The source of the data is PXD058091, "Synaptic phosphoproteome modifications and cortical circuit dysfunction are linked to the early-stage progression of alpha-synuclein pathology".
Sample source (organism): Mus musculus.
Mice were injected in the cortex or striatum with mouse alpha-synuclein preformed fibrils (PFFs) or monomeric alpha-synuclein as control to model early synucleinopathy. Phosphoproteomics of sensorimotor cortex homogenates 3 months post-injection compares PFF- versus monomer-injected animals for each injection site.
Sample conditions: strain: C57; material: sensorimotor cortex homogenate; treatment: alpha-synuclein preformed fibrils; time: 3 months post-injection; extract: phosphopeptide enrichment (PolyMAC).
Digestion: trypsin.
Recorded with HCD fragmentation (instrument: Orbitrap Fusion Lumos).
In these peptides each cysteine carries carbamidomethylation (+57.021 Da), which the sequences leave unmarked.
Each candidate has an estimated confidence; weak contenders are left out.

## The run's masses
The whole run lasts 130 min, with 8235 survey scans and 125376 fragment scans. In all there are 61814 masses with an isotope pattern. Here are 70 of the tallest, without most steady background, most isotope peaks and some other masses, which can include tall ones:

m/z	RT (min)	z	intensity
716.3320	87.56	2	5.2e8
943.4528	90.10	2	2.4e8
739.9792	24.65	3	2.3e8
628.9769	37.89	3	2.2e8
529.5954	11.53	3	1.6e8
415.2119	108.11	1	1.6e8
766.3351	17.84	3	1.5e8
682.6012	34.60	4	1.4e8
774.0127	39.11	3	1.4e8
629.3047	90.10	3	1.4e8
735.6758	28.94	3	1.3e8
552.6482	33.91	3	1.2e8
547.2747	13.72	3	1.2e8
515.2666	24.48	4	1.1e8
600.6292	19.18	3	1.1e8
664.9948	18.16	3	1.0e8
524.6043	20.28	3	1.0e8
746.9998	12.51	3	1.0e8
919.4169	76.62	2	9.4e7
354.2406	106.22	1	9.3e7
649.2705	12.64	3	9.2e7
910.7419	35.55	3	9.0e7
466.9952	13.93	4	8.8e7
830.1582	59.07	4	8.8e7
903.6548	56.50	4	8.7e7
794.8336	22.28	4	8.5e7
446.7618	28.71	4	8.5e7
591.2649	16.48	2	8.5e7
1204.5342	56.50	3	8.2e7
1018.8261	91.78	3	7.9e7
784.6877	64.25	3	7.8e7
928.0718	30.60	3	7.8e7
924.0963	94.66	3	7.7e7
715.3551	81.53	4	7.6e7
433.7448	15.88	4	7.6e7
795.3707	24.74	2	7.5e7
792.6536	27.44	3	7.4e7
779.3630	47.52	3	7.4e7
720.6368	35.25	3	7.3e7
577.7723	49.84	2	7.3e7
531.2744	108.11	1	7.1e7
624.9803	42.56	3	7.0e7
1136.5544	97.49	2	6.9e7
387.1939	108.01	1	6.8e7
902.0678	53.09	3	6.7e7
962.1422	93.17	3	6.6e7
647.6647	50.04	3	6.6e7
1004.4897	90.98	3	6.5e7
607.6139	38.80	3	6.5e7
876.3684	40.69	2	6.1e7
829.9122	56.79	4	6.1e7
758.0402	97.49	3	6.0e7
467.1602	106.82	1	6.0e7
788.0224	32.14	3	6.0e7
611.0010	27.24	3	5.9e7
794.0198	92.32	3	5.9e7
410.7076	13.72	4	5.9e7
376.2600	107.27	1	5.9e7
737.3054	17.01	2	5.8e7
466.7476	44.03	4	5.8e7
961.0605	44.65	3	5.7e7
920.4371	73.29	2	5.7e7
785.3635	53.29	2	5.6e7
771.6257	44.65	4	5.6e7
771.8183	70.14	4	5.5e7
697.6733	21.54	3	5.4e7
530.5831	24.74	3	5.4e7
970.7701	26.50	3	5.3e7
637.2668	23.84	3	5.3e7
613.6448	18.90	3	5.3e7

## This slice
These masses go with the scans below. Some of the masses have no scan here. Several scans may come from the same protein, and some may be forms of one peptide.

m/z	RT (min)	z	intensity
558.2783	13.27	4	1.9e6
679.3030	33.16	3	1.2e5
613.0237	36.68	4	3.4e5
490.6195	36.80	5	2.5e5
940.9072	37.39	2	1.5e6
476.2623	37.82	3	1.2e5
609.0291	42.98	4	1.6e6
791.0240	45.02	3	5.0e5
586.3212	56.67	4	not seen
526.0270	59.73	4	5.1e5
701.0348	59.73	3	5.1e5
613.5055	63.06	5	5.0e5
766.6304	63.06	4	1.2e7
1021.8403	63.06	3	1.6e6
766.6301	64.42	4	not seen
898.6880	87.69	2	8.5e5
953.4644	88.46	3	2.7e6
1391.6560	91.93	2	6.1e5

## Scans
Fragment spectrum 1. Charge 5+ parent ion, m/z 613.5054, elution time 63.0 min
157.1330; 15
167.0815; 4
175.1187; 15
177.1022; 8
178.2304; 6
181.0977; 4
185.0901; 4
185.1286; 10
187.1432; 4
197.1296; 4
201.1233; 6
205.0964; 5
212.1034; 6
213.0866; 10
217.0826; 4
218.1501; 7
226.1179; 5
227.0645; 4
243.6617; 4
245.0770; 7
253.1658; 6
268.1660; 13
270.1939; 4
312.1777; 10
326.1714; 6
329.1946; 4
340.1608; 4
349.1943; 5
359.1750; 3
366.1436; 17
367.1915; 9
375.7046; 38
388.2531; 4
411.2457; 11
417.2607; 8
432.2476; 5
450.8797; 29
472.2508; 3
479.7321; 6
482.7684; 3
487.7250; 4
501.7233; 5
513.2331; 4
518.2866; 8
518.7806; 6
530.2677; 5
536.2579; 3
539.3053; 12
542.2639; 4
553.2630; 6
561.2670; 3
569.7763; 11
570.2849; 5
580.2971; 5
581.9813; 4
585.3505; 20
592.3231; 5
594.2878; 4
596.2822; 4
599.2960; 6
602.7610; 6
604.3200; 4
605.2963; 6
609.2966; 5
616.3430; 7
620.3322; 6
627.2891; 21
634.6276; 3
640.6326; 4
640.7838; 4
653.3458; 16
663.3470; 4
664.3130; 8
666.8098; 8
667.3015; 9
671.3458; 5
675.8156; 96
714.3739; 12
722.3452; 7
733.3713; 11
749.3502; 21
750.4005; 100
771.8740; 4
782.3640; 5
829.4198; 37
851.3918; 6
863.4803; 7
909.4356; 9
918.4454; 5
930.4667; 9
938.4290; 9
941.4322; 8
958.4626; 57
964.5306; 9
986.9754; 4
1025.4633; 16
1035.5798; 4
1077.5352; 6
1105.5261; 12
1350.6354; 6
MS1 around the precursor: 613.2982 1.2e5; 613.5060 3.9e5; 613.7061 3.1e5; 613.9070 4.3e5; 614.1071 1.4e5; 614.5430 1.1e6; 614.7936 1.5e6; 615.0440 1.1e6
Assigned peaks: y1 +R 175.1187 | y2 +H 312.1777 | y3 +V 411.2457 | y4 +Q 539.3053 | y5 +N 653.3458 | y6 +P 750.4005 | y6^2 375.7046 | y7 +L 863.4803 | y7^2 432.2476 | y8 +T 964.5306 | y8^2 482.7684 | y9^2 +A 518.2866 | y11^2 +GF 620.3322 | b2 +LA 185.1286 | b3 +T(ph) 366.1436 | b16^2 941.4322 | y6-NH3 733.3713 | y6-NH3^2 367.1915 | b3-H3PO4 268.1660 | a2 157.1330 | int. PNQ 340.1608
Peptide call: LAT(ph)PEDKQDIDKQYVGFATLPNQVHR
Probability: 90%
Lower-ranked matches: LATPEDKQDIDKQY(ph)VGFATLPNQVHR, 10%
These differ only in where the modification sits.
Source protein: Septin-5 (Septin5, Q9Z2Q6)

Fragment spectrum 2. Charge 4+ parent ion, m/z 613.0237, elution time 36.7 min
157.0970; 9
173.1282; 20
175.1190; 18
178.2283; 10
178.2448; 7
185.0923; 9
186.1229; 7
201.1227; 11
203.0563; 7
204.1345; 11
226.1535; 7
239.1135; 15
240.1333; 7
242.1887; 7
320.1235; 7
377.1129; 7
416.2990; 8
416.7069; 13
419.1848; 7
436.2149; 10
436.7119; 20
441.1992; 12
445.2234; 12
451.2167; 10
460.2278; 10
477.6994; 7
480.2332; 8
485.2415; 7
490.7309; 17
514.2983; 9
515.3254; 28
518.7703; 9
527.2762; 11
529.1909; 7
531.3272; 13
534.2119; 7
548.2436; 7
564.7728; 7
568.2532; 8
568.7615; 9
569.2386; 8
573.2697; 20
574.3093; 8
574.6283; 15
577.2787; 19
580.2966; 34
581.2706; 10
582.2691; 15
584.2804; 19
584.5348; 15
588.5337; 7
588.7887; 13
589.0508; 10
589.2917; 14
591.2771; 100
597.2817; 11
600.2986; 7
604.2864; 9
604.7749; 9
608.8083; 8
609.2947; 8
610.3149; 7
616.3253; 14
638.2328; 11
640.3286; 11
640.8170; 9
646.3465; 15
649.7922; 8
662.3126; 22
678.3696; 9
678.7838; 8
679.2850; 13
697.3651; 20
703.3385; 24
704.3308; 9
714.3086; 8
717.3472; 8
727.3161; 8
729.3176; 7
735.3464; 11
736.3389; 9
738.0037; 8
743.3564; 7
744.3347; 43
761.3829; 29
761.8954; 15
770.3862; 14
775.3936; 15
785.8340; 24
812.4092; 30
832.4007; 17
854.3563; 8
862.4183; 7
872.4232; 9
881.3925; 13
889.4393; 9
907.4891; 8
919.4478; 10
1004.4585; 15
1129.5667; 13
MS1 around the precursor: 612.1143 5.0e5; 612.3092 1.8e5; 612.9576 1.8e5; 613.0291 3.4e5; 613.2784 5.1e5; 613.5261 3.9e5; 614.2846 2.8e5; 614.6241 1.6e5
Assigned peaks: y1 +R 175.1190 | y4 +ENY 581.2706 | y5 +Y 744.3347 | y6 +H 881.3925 | y6^2 441.1992 | y7^2 +V 490.7309 | y8^2 +D 548.2436 | y9^3 +C 419.1848 | y10^2 +T 678.7838 | y12^2 +DV 785.8340 | b2 +TH 239.1135 | b5 +M(ox)HD 638.2328 | y5-NH3 727.3161 | b10-H2O^2 588.7887 | b10-H2O^2 iso1 589.2917
Peptide call: THM(ox)HDLKDVTCDVHYENYR
Probability: 99%
Source protein: Septin-5 (Septin5, Q9Z2Q6)

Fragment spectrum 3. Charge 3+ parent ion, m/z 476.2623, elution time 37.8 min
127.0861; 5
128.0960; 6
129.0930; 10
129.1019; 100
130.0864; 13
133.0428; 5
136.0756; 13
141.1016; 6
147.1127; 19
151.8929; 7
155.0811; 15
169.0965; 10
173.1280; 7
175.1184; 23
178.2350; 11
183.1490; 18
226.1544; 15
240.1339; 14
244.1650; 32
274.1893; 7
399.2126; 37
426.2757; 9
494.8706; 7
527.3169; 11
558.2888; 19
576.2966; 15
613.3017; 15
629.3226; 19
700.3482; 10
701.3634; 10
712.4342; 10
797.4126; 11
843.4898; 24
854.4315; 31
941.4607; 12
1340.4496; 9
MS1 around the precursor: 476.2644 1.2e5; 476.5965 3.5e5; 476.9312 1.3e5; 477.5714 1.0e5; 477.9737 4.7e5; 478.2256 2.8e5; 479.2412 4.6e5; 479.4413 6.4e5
Assigned peaks: y1 +K 147.1127 | y2 +P 244.1650 | y7 854.4315 | y8 +S 941.4607 | y10^2 +PI 576.2966 | y1-H2O 129.1019 | y1-NH3 130.0864 | y2-H2O 226.1544 | y4-H3PO4 426.2757 | y8-H3PO4 843.4898 | y10-H3PO4^2 527.3169
Peptide call: KFPISTTKIS(ph)PK
Probability: 90%
Source protein: Protein phosphatase 1 regulatory subunit 12A (Ppp1r12a, Q9DBR7)

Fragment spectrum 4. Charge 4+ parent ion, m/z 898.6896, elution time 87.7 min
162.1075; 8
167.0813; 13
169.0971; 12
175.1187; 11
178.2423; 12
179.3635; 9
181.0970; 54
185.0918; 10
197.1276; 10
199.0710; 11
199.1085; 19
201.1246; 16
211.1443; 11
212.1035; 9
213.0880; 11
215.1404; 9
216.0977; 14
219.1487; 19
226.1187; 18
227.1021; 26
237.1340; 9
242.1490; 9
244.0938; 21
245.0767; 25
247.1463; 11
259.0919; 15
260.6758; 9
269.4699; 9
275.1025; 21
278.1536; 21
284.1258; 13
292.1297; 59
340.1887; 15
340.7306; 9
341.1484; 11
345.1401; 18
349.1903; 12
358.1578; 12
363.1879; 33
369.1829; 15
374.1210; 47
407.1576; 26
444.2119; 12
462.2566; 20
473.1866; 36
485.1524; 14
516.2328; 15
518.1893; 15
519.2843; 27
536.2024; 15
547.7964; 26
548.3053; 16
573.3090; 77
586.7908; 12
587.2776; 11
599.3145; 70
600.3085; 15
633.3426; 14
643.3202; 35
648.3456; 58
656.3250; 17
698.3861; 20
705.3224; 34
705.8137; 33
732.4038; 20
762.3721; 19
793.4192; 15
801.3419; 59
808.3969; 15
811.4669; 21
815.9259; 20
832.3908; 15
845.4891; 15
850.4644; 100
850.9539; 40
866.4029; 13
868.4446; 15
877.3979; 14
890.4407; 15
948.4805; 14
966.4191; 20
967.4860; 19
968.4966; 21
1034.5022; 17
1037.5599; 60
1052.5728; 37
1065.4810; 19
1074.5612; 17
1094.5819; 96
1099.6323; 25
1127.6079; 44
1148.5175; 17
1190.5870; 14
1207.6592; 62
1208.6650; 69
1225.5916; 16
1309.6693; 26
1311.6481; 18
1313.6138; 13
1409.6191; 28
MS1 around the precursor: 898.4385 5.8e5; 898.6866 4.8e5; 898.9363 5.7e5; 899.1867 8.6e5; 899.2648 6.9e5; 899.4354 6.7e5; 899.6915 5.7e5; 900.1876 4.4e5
Assigned peaks: y3 +SEK 363.1879 | y4 +V 462.2566 | y5 +H 599.3145 | y6 +V 698.3861 | y7 +L 811.4669 | y9 +PE 1037.5599 | y9^2 519.2843 | y10 +G 1094.5819 | y10^2 547.7964 | y11 +L 1207.6592 | y23^2 1309.6693 | b2 +YQ 292.1297 | b3 +D 407.1576 | b4 +E 536.2024 | b7 +EVL 877.3979 | b2-NH3 275.1025 | b4-H2O 518.1893 | int. GPE 284.1258 | int. PEL 340.1887 | int. TNE 345.1401 | int. DEE 374.1210 | int. VTNE 444.2119 | int. DEEV 473.1866 | y11 iso1 1208.6650
Peptide call: YQDEEVLPPEHIS(ph)PQVTNEVLGPELVHVSEK
Probability: 75%
Lower-ranked matches: YQDEEVLPPEHISPQVT(ph)NEVLGPELVHVSEK, 10%
These differ only in where the modification sits.
Source protein: Disks large homolog 1 (Dlg1, Q811D0)

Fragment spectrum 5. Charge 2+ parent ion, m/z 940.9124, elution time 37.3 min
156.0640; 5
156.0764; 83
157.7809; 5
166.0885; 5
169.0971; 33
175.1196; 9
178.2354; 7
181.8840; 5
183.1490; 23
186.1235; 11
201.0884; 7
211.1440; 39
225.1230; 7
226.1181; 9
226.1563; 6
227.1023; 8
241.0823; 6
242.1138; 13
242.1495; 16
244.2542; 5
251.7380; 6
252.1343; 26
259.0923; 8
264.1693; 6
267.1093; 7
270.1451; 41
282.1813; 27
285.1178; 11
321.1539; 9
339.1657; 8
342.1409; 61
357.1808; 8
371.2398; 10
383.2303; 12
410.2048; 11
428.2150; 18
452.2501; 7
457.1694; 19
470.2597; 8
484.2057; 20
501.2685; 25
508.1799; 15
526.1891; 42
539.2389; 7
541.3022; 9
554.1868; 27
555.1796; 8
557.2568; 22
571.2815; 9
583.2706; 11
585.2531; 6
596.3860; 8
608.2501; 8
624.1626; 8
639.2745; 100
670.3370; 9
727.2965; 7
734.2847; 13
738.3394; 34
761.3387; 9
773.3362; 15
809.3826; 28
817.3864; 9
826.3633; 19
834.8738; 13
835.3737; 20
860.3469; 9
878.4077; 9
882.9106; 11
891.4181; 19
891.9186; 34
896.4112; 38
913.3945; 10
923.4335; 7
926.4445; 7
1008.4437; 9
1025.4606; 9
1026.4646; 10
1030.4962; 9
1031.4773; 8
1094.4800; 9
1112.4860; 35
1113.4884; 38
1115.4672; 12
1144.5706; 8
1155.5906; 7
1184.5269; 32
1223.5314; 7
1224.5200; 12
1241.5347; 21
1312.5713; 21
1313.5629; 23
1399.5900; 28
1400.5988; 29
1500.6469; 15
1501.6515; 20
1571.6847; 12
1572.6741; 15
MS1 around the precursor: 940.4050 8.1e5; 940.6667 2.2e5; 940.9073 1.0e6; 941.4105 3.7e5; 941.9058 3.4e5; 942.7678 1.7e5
Assigned peaks: y1 +H 156.0764 | y2 +E 285.1178 | y3 +G 342.1409 | y4 +N(deam) 457.1694 | b2 +LP 211.1440 | b3 +A 282.1813 | b4 +T 383.2303 | b5 +S 470.2597 | b6 +A 541.3022 | b7 +E 670.3370 | b12 1223.5314 | y2-H2O 267.1093 | y5-H2O 526.1891 | y6-H2O 639.2745 | y7-H2O 738.3394 | y8-H2O 809.3826 | y9-H2O 896.4112 | y10-H2O 1025.4606 | y11-H3PO4 1112.4860 | y12-H3PO4 1241.5347 | y13-H3PO4 1312.5713 | y14-H3PO4 1399.5900 | y15-H3PO4 1500.6469 | y16-H3PO4 1571.6847 | y17-H3PO4^2 834.8738 | b3-H2O 264.1693 | b5-H2O 452.2501 | b11-H3PO4 1026.4646 | a2 183.1490 | precursor-H3PO4^2 891.4181 | int. PA 169.0971 | int. AE 201.0884 | int. PAT-H2O 252.1343 | int. PAT 270.1451 | int. PATSA 428.2150 | int. PATSAE 557.2568 | y17-H3PO4^2 iso1 835.3737 | precursor-H3PO4^2 iso1 891.9186 | y11-H3PO4 iso1 1113.4884 | y14-H3PO4 iso1 1400.5988 | y15-H3PO4 iso1 1501.6515
Peptide call: LPATSAES(ph)ESAVISN(deam)GEH as its M+1 isotope
Probability: 80%
Lower-ranked matches: LPATSAES(ph)ESAVISDGEH as its M+1 isotope, 10%
Source protein: Hydroxymethylglutaryl-CoA synthase, cytoplasmic (Hmgcs1, Q8JZK9), if the peptide is right

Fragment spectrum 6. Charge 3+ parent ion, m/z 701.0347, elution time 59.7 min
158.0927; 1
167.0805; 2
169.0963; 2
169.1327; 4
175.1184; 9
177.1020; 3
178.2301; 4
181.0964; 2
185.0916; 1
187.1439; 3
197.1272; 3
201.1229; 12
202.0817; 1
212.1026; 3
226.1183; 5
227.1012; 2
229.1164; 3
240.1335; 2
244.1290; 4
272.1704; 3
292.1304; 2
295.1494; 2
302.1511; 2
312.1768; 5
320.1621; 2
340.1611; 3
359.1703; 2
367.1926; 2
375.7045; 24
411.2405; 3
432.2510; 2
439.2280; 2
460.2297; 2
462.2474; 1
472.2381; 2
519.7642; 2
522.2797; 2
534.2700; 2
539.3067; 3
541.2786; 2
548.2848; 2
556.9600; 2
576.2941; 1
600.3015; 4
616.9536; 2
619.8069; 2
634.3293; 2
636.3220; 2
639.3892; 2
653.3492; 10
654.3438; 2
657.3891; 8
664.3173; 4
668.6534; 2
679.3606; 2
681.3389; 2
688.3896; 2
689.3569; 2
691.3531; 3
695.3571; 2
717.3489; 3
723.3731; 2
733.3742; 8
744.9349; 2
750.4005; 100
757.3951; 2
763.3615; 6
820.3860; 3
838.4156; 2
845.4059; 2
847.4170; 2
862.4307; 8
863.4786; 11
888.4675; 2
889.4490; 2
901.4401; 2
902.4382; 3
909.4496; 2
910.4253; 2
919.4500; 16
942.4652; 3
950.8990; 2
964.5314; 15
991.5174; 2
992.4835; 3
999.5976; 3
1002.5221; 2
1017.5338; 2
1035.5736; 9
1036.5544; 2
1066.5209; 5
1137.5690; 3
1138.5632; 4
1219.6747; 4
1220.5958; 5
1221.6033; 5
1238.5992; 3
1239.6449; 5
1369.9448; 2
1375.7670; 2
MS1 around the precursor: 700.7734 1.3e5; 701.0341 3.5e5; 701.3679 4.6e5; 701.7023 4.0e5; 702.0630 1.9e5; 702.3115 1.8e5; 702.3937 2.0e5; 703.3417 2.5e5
Compared with scan 1, the neutral mass is about 962.41 Da lighter. The peaks in common include scan 1's y3, y4, y5, y6, y6^2, y7, y7^2 and y8. Moved by the same mass, divided by the ion's charge: scan 1's b16^2 to 460.2297 (b8^2 here).
Assigned peaks: y1 +R 175.1184 | y2 +H 312.1768 | y3 +V 411.2405 | y4 +Q 539.3067 | y5 +N 653.3492 | y6 +P 750.4005 | y6^2 375.7045 | y7 +L 863.4786 | y7^2 432.2510 | y8 +T 964.5314 | y9 +A 1035.5736 | y11 +GF 1239.6449 | b2 +DI 229.1164 | b4 +DK 472.2381 | b5 +Q 600.3015 | b6 +Y 763.3615 | b7 +V 862.4307 | b8 +G 919.4500 | b8^2 460.2297 | b9 +F 1066.5209 | b10 +A 1137.5690 | b11 +T 1238.5992 | b11^2 619.8069 | y1-NH3 158.0927 | y2-NH3 295.1494 | y4-NH3 522.2797 | y5-NH3 636.3220 | y6-NH3 733.3742 | y6-NH3^2 367.1926 | b7-NH3 845.4059 | b8-H2O 901.4401 | b8-NH3 902.4382 | b11-H2O 1220.5958 | a2 201.1229 | precursor-NH3^3 695.3571 | int. PN 212.1026 | int. DK 244.1290 | int. QY 292.1304 | int. YVG 320.1621 | int. PNQ 340.1611 | int. PNQV 439.2280 | b10 iso1 1138.5632 | b11-H2O iso1 1221.6033
Peptide call: DIDKQYVGFATLPNQVHR
Probability: 99%
Source protein: Septin-5 (Septin5, Q9Z2Q6)

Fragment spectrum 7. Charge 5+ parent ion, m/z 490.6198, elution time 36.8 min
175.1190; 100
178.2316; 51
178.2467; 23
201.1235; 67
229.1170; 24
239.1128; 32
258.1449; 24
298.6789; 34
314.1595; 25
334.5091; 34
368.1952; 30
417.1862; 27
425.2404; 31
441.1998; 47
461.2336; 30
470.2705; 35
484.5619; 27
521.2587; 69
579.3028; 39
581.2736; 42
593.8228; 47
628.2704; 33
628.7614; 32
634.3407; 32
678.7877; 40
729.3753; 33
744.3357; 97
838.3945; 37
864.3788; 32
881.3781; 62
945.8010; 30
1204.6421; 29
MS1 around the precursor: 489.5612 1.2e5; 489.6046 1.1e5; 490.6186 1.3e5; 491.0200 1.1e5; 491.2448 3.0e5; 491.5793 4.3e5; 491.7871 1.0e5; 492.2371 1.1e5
Same neutral mass as scan 2, at another charge and at about the same time. Recurring here: scan 2's b2, y1, y4, y5, y6, y6^2 and y10^2.
Assigned peaks: y1 +R 175.1190 | y4 +ENY 581.2736 | y5 +Y 744.3357 | y6 +H 881.3781 | y6^2 441.1998 | y9^2 +CDV 628.2704 | y10^2 +T 678.7877 | b2 +TH 239.1128 | y6-NH3 864.3788
Peptide call: THM(ox)HDLKDVTCDVHYENYR
Probability: 90%
Source protein: Septin-5 (Septin5, Q9Z2Q6)

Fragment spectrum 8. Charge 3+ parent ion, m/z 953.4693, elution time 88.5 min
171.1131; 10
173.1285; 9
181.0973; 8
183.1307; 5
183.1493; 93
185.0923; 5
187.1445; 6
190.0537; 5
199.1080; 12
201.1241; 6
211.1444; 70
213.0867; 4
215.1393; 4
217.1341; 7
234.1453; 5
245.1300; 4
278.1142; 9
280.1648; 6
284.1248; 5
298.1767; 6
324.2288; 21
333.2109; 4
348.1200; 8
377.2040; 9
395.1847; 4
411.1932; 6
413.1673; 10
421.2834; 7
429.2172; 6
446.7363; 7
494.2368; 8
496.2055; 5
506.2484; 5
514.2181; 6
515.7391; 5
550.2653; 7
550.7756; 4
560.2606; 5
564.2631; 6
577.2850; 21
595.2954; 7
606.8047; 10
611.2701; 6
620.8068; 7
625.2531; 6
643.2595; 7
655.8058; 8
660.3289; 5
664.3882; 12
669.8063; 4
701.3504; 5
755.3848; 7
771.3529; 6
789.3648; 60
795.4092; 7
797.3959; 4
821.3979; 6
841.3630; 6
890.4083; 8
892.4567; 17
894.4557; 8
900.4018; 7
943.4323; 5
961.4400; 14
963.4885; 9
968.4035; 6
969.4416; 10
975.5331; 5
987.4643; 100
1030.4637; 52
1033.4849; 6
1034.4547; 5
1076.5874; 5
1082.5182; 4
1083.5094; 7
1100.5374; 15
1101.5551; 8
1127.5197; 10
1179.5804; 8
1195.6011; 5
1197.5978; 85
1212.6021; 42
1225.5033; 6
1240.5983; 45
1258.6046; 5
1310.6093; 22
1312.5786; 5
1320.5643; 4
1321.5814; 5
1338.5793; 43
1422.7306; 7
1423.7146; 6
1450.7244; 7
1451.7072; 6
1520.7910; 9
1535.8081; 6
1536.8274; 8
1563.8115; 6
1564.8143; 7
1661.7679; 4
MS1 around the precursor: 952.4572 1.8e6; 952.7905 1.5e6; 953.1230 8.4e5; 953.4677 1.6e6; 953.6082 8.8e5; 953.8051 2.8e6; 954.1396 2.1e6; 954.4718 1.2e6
Assigned peaks: y3 +TEK 377.2040 | y4 +E 506.2484 | y5 +A 577.2850 | y7 +PD 789.3648 | y7^2 395.1847 | y8 +T 890.4083 | y9 +P 987.4643 | y9^2 494.2368 | y10 +L 1100.5374 | y10^2 550.7756 | y11 +P 1197.5978 | y22^2 1258.6046 | b2 +LT 215.1393 | b6 701.3504 | b8 +ME 961.4400 | b10 +S(ph)P 1225.5033 | b11 +I 1338.5793 | y5-NH3 560.2606 | y7-H2O 771.3529 | y9-H2O 969.4416 | y10-NH3 1083.5094 | y11-H2O 1179.5804 | b8-H2O 943.4323 | b9-H3PO4 1030.4637 | b9-H3PO4^2 515.7391 | b10-H3PO4 1127.5197 | b10-H3PO4^2 564.2631 | b11-H3PO4 1240.5983 | b11-H2O 1320.5643 | b11-H3PO4^2 620.8068 | b13-H3PO4 1450.7244 | b14-H3PO4 1563.8115 | a2 187.1445 | int. PT-CO 171.1131 | int. PT-H2O 181.0973 | int. PI-CO 183.1493 | int. PD-CO 185.0923 | int. PT 199.1080 | int. PI 211.1444 | int. PD 213.0867 | int. PDA 284.1248 | int. IPI 324.2288 | int. PDAE 413.1673 | int. PIPI 421.2834 | int. PDAET 514.2181 | int. PTPDAE 611.2701 | int. PDAETE 643.2595 | b14-H3PO4 iso1 1564.8143
Peptide call: LTQDSRMES(ph)PIPILPLPTPDAETEK
Probability: 99%
Source protein: Septin-5 (Septin5, Q9Z2Q6)

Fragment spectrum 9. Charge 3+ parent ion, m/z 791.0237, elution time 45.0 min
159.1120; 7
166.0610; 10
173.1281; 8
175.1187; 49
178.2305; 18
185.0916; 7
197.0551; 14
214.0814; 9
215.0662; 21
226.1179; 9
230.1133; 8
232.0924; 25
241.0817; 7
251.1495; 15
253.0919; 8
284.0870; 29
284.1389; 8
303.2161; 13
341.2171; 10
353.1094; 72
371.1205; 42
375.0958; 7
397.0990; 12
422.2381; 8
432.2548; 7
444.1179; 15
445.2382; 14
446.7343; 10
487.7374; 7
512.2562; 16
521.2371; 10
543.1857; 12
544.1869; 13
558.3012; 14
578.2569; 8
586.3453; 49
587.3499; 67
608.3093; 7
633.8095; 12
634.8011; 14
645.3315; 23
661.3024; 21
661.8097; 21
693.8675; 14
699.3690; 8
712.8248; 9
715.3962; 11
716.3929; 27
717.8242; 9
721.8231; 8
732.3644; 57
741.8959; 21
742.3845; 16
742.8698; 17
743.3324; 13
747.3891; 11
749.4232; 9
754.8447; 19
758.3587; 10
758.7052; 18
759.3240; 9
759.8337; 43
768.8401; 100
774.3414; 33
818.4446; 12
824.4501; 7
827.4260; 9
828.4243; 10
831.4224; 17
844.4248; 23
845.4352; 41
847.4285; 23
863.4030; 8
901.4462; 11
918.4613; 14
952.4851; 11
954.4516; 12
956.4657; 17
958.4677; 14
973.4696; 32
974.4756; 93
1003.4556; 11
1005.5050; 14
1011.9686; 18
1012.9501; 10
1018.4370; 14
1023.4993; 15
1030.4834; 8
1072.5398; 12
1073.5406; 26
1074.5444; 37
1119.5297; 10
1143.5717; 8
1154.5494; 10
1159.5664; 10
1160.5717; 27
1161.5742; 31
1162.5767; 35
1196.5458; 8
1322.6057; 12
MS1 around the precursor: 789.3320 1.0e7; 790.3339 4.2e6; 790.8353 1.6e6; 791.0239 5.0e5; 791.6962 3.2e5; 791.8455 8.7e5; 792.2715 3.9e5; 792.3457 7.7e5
Assigned peaks: y1 +R 175.1187 | y4 +GSL 432.2548 | y18^2 1003.4556 | b2 +IH 251.1495 | b7^2 446.7343 | b8 +M 1023.4993 | b8^2 512.2562 | b9 +M 1154.5494 | b10^2 +N 634.8011 | b12^2 +SS 721.8231 | y6-H3PO4 558.3012 | y7-H3PO4 645.3315 | y8-H3PO4 732.3644 | y9-H3PO4 831.4224 | y10-H3PO4 918.4613 | y12-H3PO4 1119.5297 | y18-H3PO4^2 954.4516 | y19-H3PO4^2 1011.9686 | b6-NH3 747.3891 | b8-H2O 1005.5050 | b12-H2O^2 712.8248 | precursor-H3PO4^3 758.3587
Peptide call: IHDLREQMMNSSVSSGS(ph)GSLR
Probability: 80%
Lower-ranked matches: IHDLREQMMNSSVSS(ph)GSGSLR, 15%
These differ only in where the modification sits.
Source protein: Disks large homolog 1 (Dlg1, Q811D0)

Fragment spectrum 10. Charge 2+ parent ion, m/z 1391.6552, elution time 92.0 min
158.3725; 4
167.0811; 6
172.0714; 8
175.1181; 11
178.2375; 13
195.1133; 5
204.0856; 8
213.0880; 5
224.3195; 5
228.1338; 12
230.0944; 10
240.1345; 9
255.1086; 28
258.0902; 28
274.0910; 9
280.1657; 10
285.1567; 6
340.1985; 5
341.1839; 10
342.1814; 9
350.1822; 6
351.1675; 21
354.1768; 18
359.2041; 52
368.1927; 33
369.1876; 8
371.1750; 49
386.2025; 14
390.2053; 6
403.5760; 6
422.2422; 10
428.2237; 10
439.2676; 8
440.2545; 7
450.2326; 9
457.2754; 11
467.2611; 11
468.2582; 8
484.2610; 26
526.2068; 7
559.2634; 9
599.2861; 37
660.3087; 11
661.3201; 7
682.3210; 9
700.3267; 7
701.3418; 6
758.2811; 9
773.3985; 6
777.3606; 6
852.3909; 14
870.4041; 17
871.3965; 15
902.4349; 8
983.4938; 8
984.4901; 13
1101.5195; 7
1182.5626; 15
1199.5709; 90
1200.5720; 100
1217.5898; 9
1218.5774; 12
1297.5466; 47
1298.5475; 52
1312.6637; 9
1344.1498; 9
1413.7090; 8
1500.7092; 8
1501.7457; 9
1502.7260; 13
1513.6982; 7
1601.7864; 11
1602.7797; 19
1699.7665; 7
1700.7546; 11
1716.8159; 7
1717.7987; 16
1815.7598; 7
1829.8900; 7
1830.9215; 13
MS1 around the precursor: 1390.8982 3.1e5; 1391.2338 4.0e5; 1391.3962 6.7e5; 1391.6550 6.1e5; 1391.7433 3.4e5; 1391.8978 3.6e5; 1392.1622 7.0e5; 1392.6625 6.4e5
Assigned peaks: y1 +R 175.1181 | y3 +PS 359.2041 | y4 +S(ph) 526.2068 | y6 +TM 758.2811 | y11 1297.5466 | y15 1699.7665 | b2 +LN 228.1338 | b3 +G 285.1567 | b4 +T 386.2025 | y3-NH3 342.1814 | y4-H3PO4 428.2237 | y5-H3PO4 559.2634 | y6-H3PO4 660.3087 | y7-H3PO4 773.3985 | y8-H3PO4 902.4349 | y11-H3PO4 1199.5709 | y12-H3PO4 1312.6637 | y13-H3PO4 1413.7090 | y14-H3PO4 1500.7092 | y15-H3PO4 1601.7864 | y16-H3PO4 1716.8159 | y17-H3PO4 1829.8900 | y22-H3PO4^2 1200.5720 | b4-H2O 368.1927 | b5-H2O 467.2611 | int. NG 172.0714 | int. PC-CO 230.0944 | int. PC 258.0902 | int. PCL 371.1750 | int. PCLL 484.2610 | int. PCLLD 599.2861 | y11 iso1 1298.5475 | y15-H3PO4 iso1 1602.7797
Peptide call: LNGTVPCLLDTSTIPAEELTMS(ph)PSR
Probability: 98%
Source protein: STE20-related kinase adapter protein alpha (Strada, Q3UUJ4)

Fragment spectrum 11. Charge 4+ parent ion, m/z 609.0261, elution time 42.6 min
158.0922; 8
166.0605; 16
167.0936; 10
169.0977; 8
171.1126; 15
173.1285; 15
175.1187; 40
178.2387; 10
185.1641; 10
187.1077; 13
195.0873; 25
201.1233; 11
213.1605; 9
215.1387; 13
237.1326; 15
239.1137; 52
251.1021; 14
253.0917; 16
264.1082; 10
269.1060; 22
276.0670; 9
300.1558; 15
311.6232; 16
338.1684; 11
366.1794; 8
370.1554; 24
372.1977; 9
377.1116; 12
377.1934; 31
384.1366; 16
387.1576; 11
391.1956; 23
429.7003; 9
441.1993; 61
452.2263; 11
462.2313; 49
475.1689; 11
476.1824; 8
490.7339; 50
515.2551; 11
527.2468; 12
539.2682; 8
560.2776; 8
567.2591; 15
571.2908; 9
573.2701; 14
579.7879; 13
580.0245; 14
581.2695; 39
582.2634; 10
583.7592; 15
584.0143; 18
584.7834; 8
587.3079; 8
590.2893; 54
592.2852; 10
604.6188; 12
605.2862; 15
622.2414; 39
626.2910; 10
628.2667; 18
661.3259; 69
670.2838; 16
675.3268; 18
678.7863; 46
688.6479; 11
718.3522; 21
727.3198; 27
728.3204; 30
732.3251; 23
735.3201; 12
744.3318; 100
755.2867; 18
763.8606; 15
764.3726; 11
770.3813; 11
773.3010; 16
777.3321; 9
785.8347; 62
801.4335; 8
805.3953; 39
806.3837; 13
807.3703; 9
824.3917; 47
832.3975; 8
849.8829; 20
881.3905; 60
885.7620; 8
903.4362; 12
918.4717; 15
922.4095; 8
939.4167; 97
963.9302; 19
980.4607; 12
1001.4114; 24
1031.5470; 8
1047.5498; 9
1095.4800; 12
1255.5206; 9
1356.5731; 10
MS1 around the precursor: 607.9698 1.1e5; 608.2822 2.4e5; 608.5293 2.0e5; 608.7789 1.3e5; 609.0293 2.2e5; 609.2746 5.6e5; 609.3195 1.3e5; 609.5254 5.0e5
Against scan 7, this peptide measures about 15.99 Da lighter. Recurring here: scan 7's b2, y1, y4, y5, y6, y6^2, y9^2 and y10^2.
Assigned peaks: y1 +R 175.1187 | y3 +NY 452.2263 | y4 +E 581.2695 | y5 +Y 744.3318 | y6 +H 881.3905 | y6^2 441.1993 | y7 +V 980.4607 | y7^2 490.7339 | y8 +D 1095.4800 | y9 +C 1255.5206 | y9^2 628.2667 | y10 +T 1356.5731 | y10^2 678.7863 | y11^2 +V 728.3204 | y12^2 +D 785.8347 | y13^2 +K 849.8829 | y14^3 +L 604.6188 | y15^2 +D 963.9302 | y16^3 +H 688.6479 | y17^3 +M 732.3251 | y18^4 +H 583.7592 | b2 +TH 239.1137 | b3 +M 370.1554 | b5 +HD 622.2414 | b5^2 311.6232 | b6 +L 735.3201 | b12^2 727.3198 | y1-NH3 158.0922 | int. VT-CO 173.1285 | int. VT 201.1233 | int. HD 253.0917 | int. HM 269.1060 | int. CD 276.0670 | int. HDL 366.1794 | int. TCD 377.1116 | int. MHD 384.1366 | int. DVTC 476.1824 | y18^4 iso1 584.0143
Peptide call: THMHDLKDVTCDVHYENYR
Probability: 99%
Source protein: Septin-5 (Septin5, Q9Z2Q6)

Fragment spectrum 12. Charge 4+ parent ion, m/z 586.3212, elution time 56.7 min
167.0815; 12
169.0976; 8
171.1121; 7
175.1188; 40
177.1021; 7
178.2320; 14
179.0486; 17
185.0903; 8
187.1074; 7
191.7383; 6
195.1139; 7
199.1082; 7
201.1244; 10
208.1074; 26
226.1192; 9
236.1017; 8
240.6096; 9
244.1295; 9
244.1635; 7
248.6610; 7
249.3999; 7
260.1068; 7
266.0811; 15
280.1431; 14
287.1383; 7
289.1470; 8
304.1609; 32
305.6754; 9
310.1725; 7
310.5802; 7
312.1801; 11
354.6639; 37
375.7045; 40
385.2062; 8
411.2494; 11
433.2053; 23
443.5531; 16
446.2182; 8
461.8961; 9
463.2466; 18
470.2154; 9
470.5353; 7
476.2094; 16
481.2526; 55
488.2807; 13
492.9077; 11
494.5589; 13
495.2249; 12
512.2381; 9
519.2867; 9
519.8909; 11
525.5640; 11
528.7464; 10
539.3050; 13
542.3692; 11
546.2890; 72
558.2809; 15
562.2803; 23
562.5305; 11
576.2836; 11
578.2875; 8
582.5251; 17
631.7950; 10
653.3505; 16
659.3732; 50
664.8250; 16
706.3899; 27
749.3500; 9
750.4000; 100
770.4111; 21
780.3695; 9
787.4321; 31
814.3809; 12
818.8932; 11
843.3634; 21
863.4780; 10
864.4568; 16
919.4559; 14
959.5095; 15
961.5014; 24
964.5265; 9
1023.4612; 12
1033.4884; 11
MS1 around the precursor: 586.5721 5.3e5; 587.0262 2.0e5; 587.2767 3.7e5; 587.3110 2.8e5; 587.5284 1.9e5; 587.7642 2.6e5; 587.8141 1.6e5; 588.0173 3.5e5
Against scan 6, the neutral mass is about 241.17 Da heavier. The peaks in common include that scan's y2, y3, y4, y5, y6, y6^2, y7 and y8.
Assigned peaks: y1 +R 175.1188 | y2 +H 312.1801 | y3 +V 411.2494 | y4 +Q 539.3050 | y5 +N 653.3505 | y6 +P 750.4000 | y6^2 375.7045 | y7 +L 863.4780 | y8 +T 964.5265
Peptide call: LKDIDKQYVGFATLPNQVHR
Probability: 90%
Source protein: a variant or close relative of Septin-5 (Septin5, Q9Z2Q6)

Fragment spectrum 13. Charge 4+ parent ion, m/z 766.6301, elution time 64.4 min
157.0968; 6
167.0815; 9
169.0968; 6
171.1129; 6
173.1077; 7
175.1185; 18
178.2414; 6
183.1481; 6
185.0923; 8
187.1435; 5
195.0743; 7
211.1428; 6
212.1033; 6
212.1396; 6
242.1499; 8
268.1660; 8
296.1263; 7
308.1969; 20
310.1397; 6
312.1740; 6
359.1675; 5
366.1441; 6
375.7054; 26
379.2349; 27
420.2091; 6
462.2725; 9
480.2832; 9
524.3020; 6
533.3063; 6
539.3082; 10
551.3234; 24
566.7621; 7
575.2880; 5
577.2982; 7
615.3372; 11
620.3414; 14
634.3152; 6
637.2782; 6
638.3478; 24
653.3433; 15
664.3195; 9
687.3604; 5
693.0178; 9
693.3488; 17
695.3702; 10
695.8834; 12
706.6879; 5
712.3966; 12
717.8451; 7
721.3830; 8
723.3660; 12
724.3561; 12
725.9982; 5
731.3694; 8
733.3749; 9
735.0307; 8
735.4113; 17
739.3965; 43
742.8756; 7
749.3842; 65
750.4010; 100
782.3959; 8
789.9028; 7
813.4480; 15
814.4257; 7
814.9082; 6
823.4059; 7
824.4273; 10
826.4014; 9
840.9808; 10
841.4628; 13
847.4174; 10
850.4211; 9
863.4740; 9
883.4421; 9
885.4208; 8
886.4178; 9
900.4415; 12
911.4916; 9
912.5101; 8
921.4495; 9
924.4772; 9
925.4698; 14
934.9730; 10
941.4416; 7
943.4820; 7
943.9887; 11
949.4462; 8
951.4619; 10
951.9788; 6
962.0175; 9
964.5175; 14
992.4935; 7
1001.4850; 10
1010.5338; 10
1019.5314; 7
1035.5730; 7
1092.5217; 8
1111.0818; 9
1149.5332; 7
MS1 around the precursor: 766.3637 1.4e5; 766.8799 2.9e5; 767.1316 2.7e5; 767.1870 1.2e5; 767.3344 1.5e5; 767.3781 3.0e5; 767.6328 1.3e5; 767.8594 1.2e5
Same neutral mass as scan 1, in a different charge state. The peaks in common include that scan's y2, y4, y5, y6, y6^2, y7, y8 and y11^2.
Assigned peaks: y1 +R 175.1185 | y2 +H 312.1740 | y4 +QV 539.3082 | y5 +N 653.3433 | y6 +P 750.4010 | y6^2 375.7054 | y7 +L 863.4740 | y8 +T 964.5175 | y9 +A 1035.5730 | y11^2 +GF 620.3414 | b3 +LAT(ph) 366.1441 | b16^2 941.4416 | y6-NH3 733.3749 | y13-NH3^2 742.8756 | b3-H3PO4 268.1660 | b18-H3PO4^2 1001.4850
Peptide call: LAT(ph)PEDKQDIDKQYVGFATLPNQVHR
Probability: 70%
Lower-ranked matches: LATPEDKQDIDKQY(ph)VGFATLPNQVHR, 20%
These differ only in where the modification sits.
Source protein: Septin-5 (Septin5, Q9Z2Q6)

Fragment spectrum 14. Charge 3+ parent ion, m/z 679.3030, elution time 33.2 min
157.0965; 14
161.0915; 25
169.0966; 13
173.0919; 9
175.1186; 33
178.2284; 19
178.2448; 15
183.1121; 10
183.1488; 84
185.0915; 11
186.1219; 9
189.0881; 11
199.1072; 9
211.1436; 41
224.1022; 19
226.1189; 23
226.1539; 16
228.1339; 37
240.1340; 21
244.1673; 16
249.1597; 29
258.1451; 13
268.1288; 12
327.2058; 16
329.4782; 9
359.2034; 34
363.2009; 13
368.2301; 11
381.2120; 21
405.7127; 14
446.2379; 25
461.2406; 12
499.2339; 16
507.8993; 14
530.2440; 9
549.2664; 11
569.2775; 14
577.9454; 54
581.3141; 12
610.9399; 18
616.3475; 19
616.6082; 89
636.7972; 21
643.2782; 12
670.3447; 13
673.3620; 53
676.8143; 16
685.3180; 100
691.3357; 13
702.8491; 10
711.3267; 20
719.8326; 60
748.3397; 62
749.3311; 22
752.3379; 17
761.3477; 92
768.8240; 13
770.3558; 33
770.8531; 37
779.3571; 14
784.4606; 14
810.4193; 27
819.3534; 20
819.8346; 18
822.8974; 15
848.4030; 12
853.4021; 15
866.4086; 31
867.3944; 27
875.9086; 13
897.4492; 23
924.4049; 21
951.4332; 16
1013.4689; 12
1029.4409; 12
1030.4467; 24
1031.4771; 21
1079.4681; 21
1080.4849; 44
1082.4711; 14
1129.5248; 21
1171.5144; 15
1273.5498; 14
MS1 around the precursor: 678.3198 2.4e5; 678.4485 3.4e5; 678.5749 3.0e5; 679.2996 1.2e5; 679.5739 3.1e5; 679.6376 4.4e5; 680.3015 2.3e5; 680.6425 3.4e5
Assigned peaks: y1 +R 175.1186 | y3 +PS 359.2034 | y4 +S 446.2379 | y6 +GL 616.3475 | y7 +G 673.3620 | y8 +H 810.4193 | y8^2 405.7127 | y9 +S 897.4492 | y11 +NC 1171.5144 | y12^2 +T 636.7972 | y13^2 +P 685.3180 | y14^2 +S(ph) 768.8240 | y15^2 +T 819.3534 | y17^2 +PL 924.4049 | y17^3 616.6082 | b2 +TS 189.0881 | y13-NH3^2 676.8143 | y14-H3PO4^2 719.8326 | y15-H3PO4^2 770.3558 | b3-H2O 268.1288 | b4-H2O 381.2120 | a2 161.0915 | a3 258.1451 | int. GGL 228.1339 | y15-H3PO4^2 iso1 770.8531
Peptide call: TSPLTS(ph)PTNCSHGGLSPSR
Probability: 98%
Source protein: CLIP-associating protein 1 (Clasp1, Q80TV8)

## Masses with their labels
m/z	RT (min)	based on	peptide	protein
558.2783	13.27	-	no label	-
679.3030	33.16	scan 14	TSPLTS(ph)PTNCSHGGLSPSR	Clasp1
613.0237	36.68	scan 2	THM(ox)HDLKDVTCDVHYENYR	Septin5
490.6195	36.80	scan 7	THM(ox)HDLKDVTCDVHYENYR	Septin5
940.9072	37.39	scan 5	LPATSAES(ph)ESAVISN(deam)GEH as its M+1 isotope (uncertain)	Hmgcs1, if the peptide is right
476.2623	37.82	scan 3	KFPISTTKIS(ph)PK	Ppp1r12a
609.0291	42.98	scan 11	THMHDLKDVTCDVHYENYR	Septin5
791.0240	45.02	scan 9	IHDLREQMMNSSVSSGS(ph)GSLR (site uncertain)	Dlg1
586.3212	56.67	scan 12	LKDIDKQYVGFATLPNQVHR	a variant or close relative of Septin5
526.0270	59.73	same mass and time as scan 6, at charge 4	DIDKQYVGFATLPNQVHR	Septin5
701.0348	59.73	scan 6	DIDKQYVGFATLPNQVHR	Septin5
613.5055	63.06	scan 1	LAT(ph)PEDKQDIDKQYVGFATLPNQVHR (site uncertain)	Septin5
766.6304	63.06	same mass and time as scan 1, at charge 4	LAT(ph)PEDKQDIDKQYVGFATLPNQVHR (site uncertain)	Septin5
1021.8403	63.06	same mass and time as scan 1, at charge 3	LAT(ph)PEDKQDIDKQYVGFATLPNQVHR (site uncertain)	Septin5
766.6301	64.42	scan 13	LAT(ph)PEDKQDIDKQYVGFATLPNQVHR (site uncertain)	Septin5
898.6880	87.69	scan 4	YQDEEVLPPEHIS(ph)PQVTNEVLGPELVHVSEK (site uncertain)	Dlg1
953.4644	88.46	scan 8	LTQDSRMES(ph)PIPILPLPTPDAETEK	Septin5
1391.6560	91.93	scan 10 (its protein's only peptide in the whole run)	LNGTVPCLLDTSTIPAEELTMS(ph)PSR	Strada (rests on one peptide)

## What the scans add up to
- Scans 1, 2, 6, 7, 8, 11, 12 and 13: 5 peptides of Septin-5 (Septin5, Q9Z2Q6) or of its close relatives.
- Scans 4 and 9: 2 peptides of Disks large homolog 1 (Dlg1, Q811D0). These scans cover residues 110-140 and 557-577 of its 905 residues.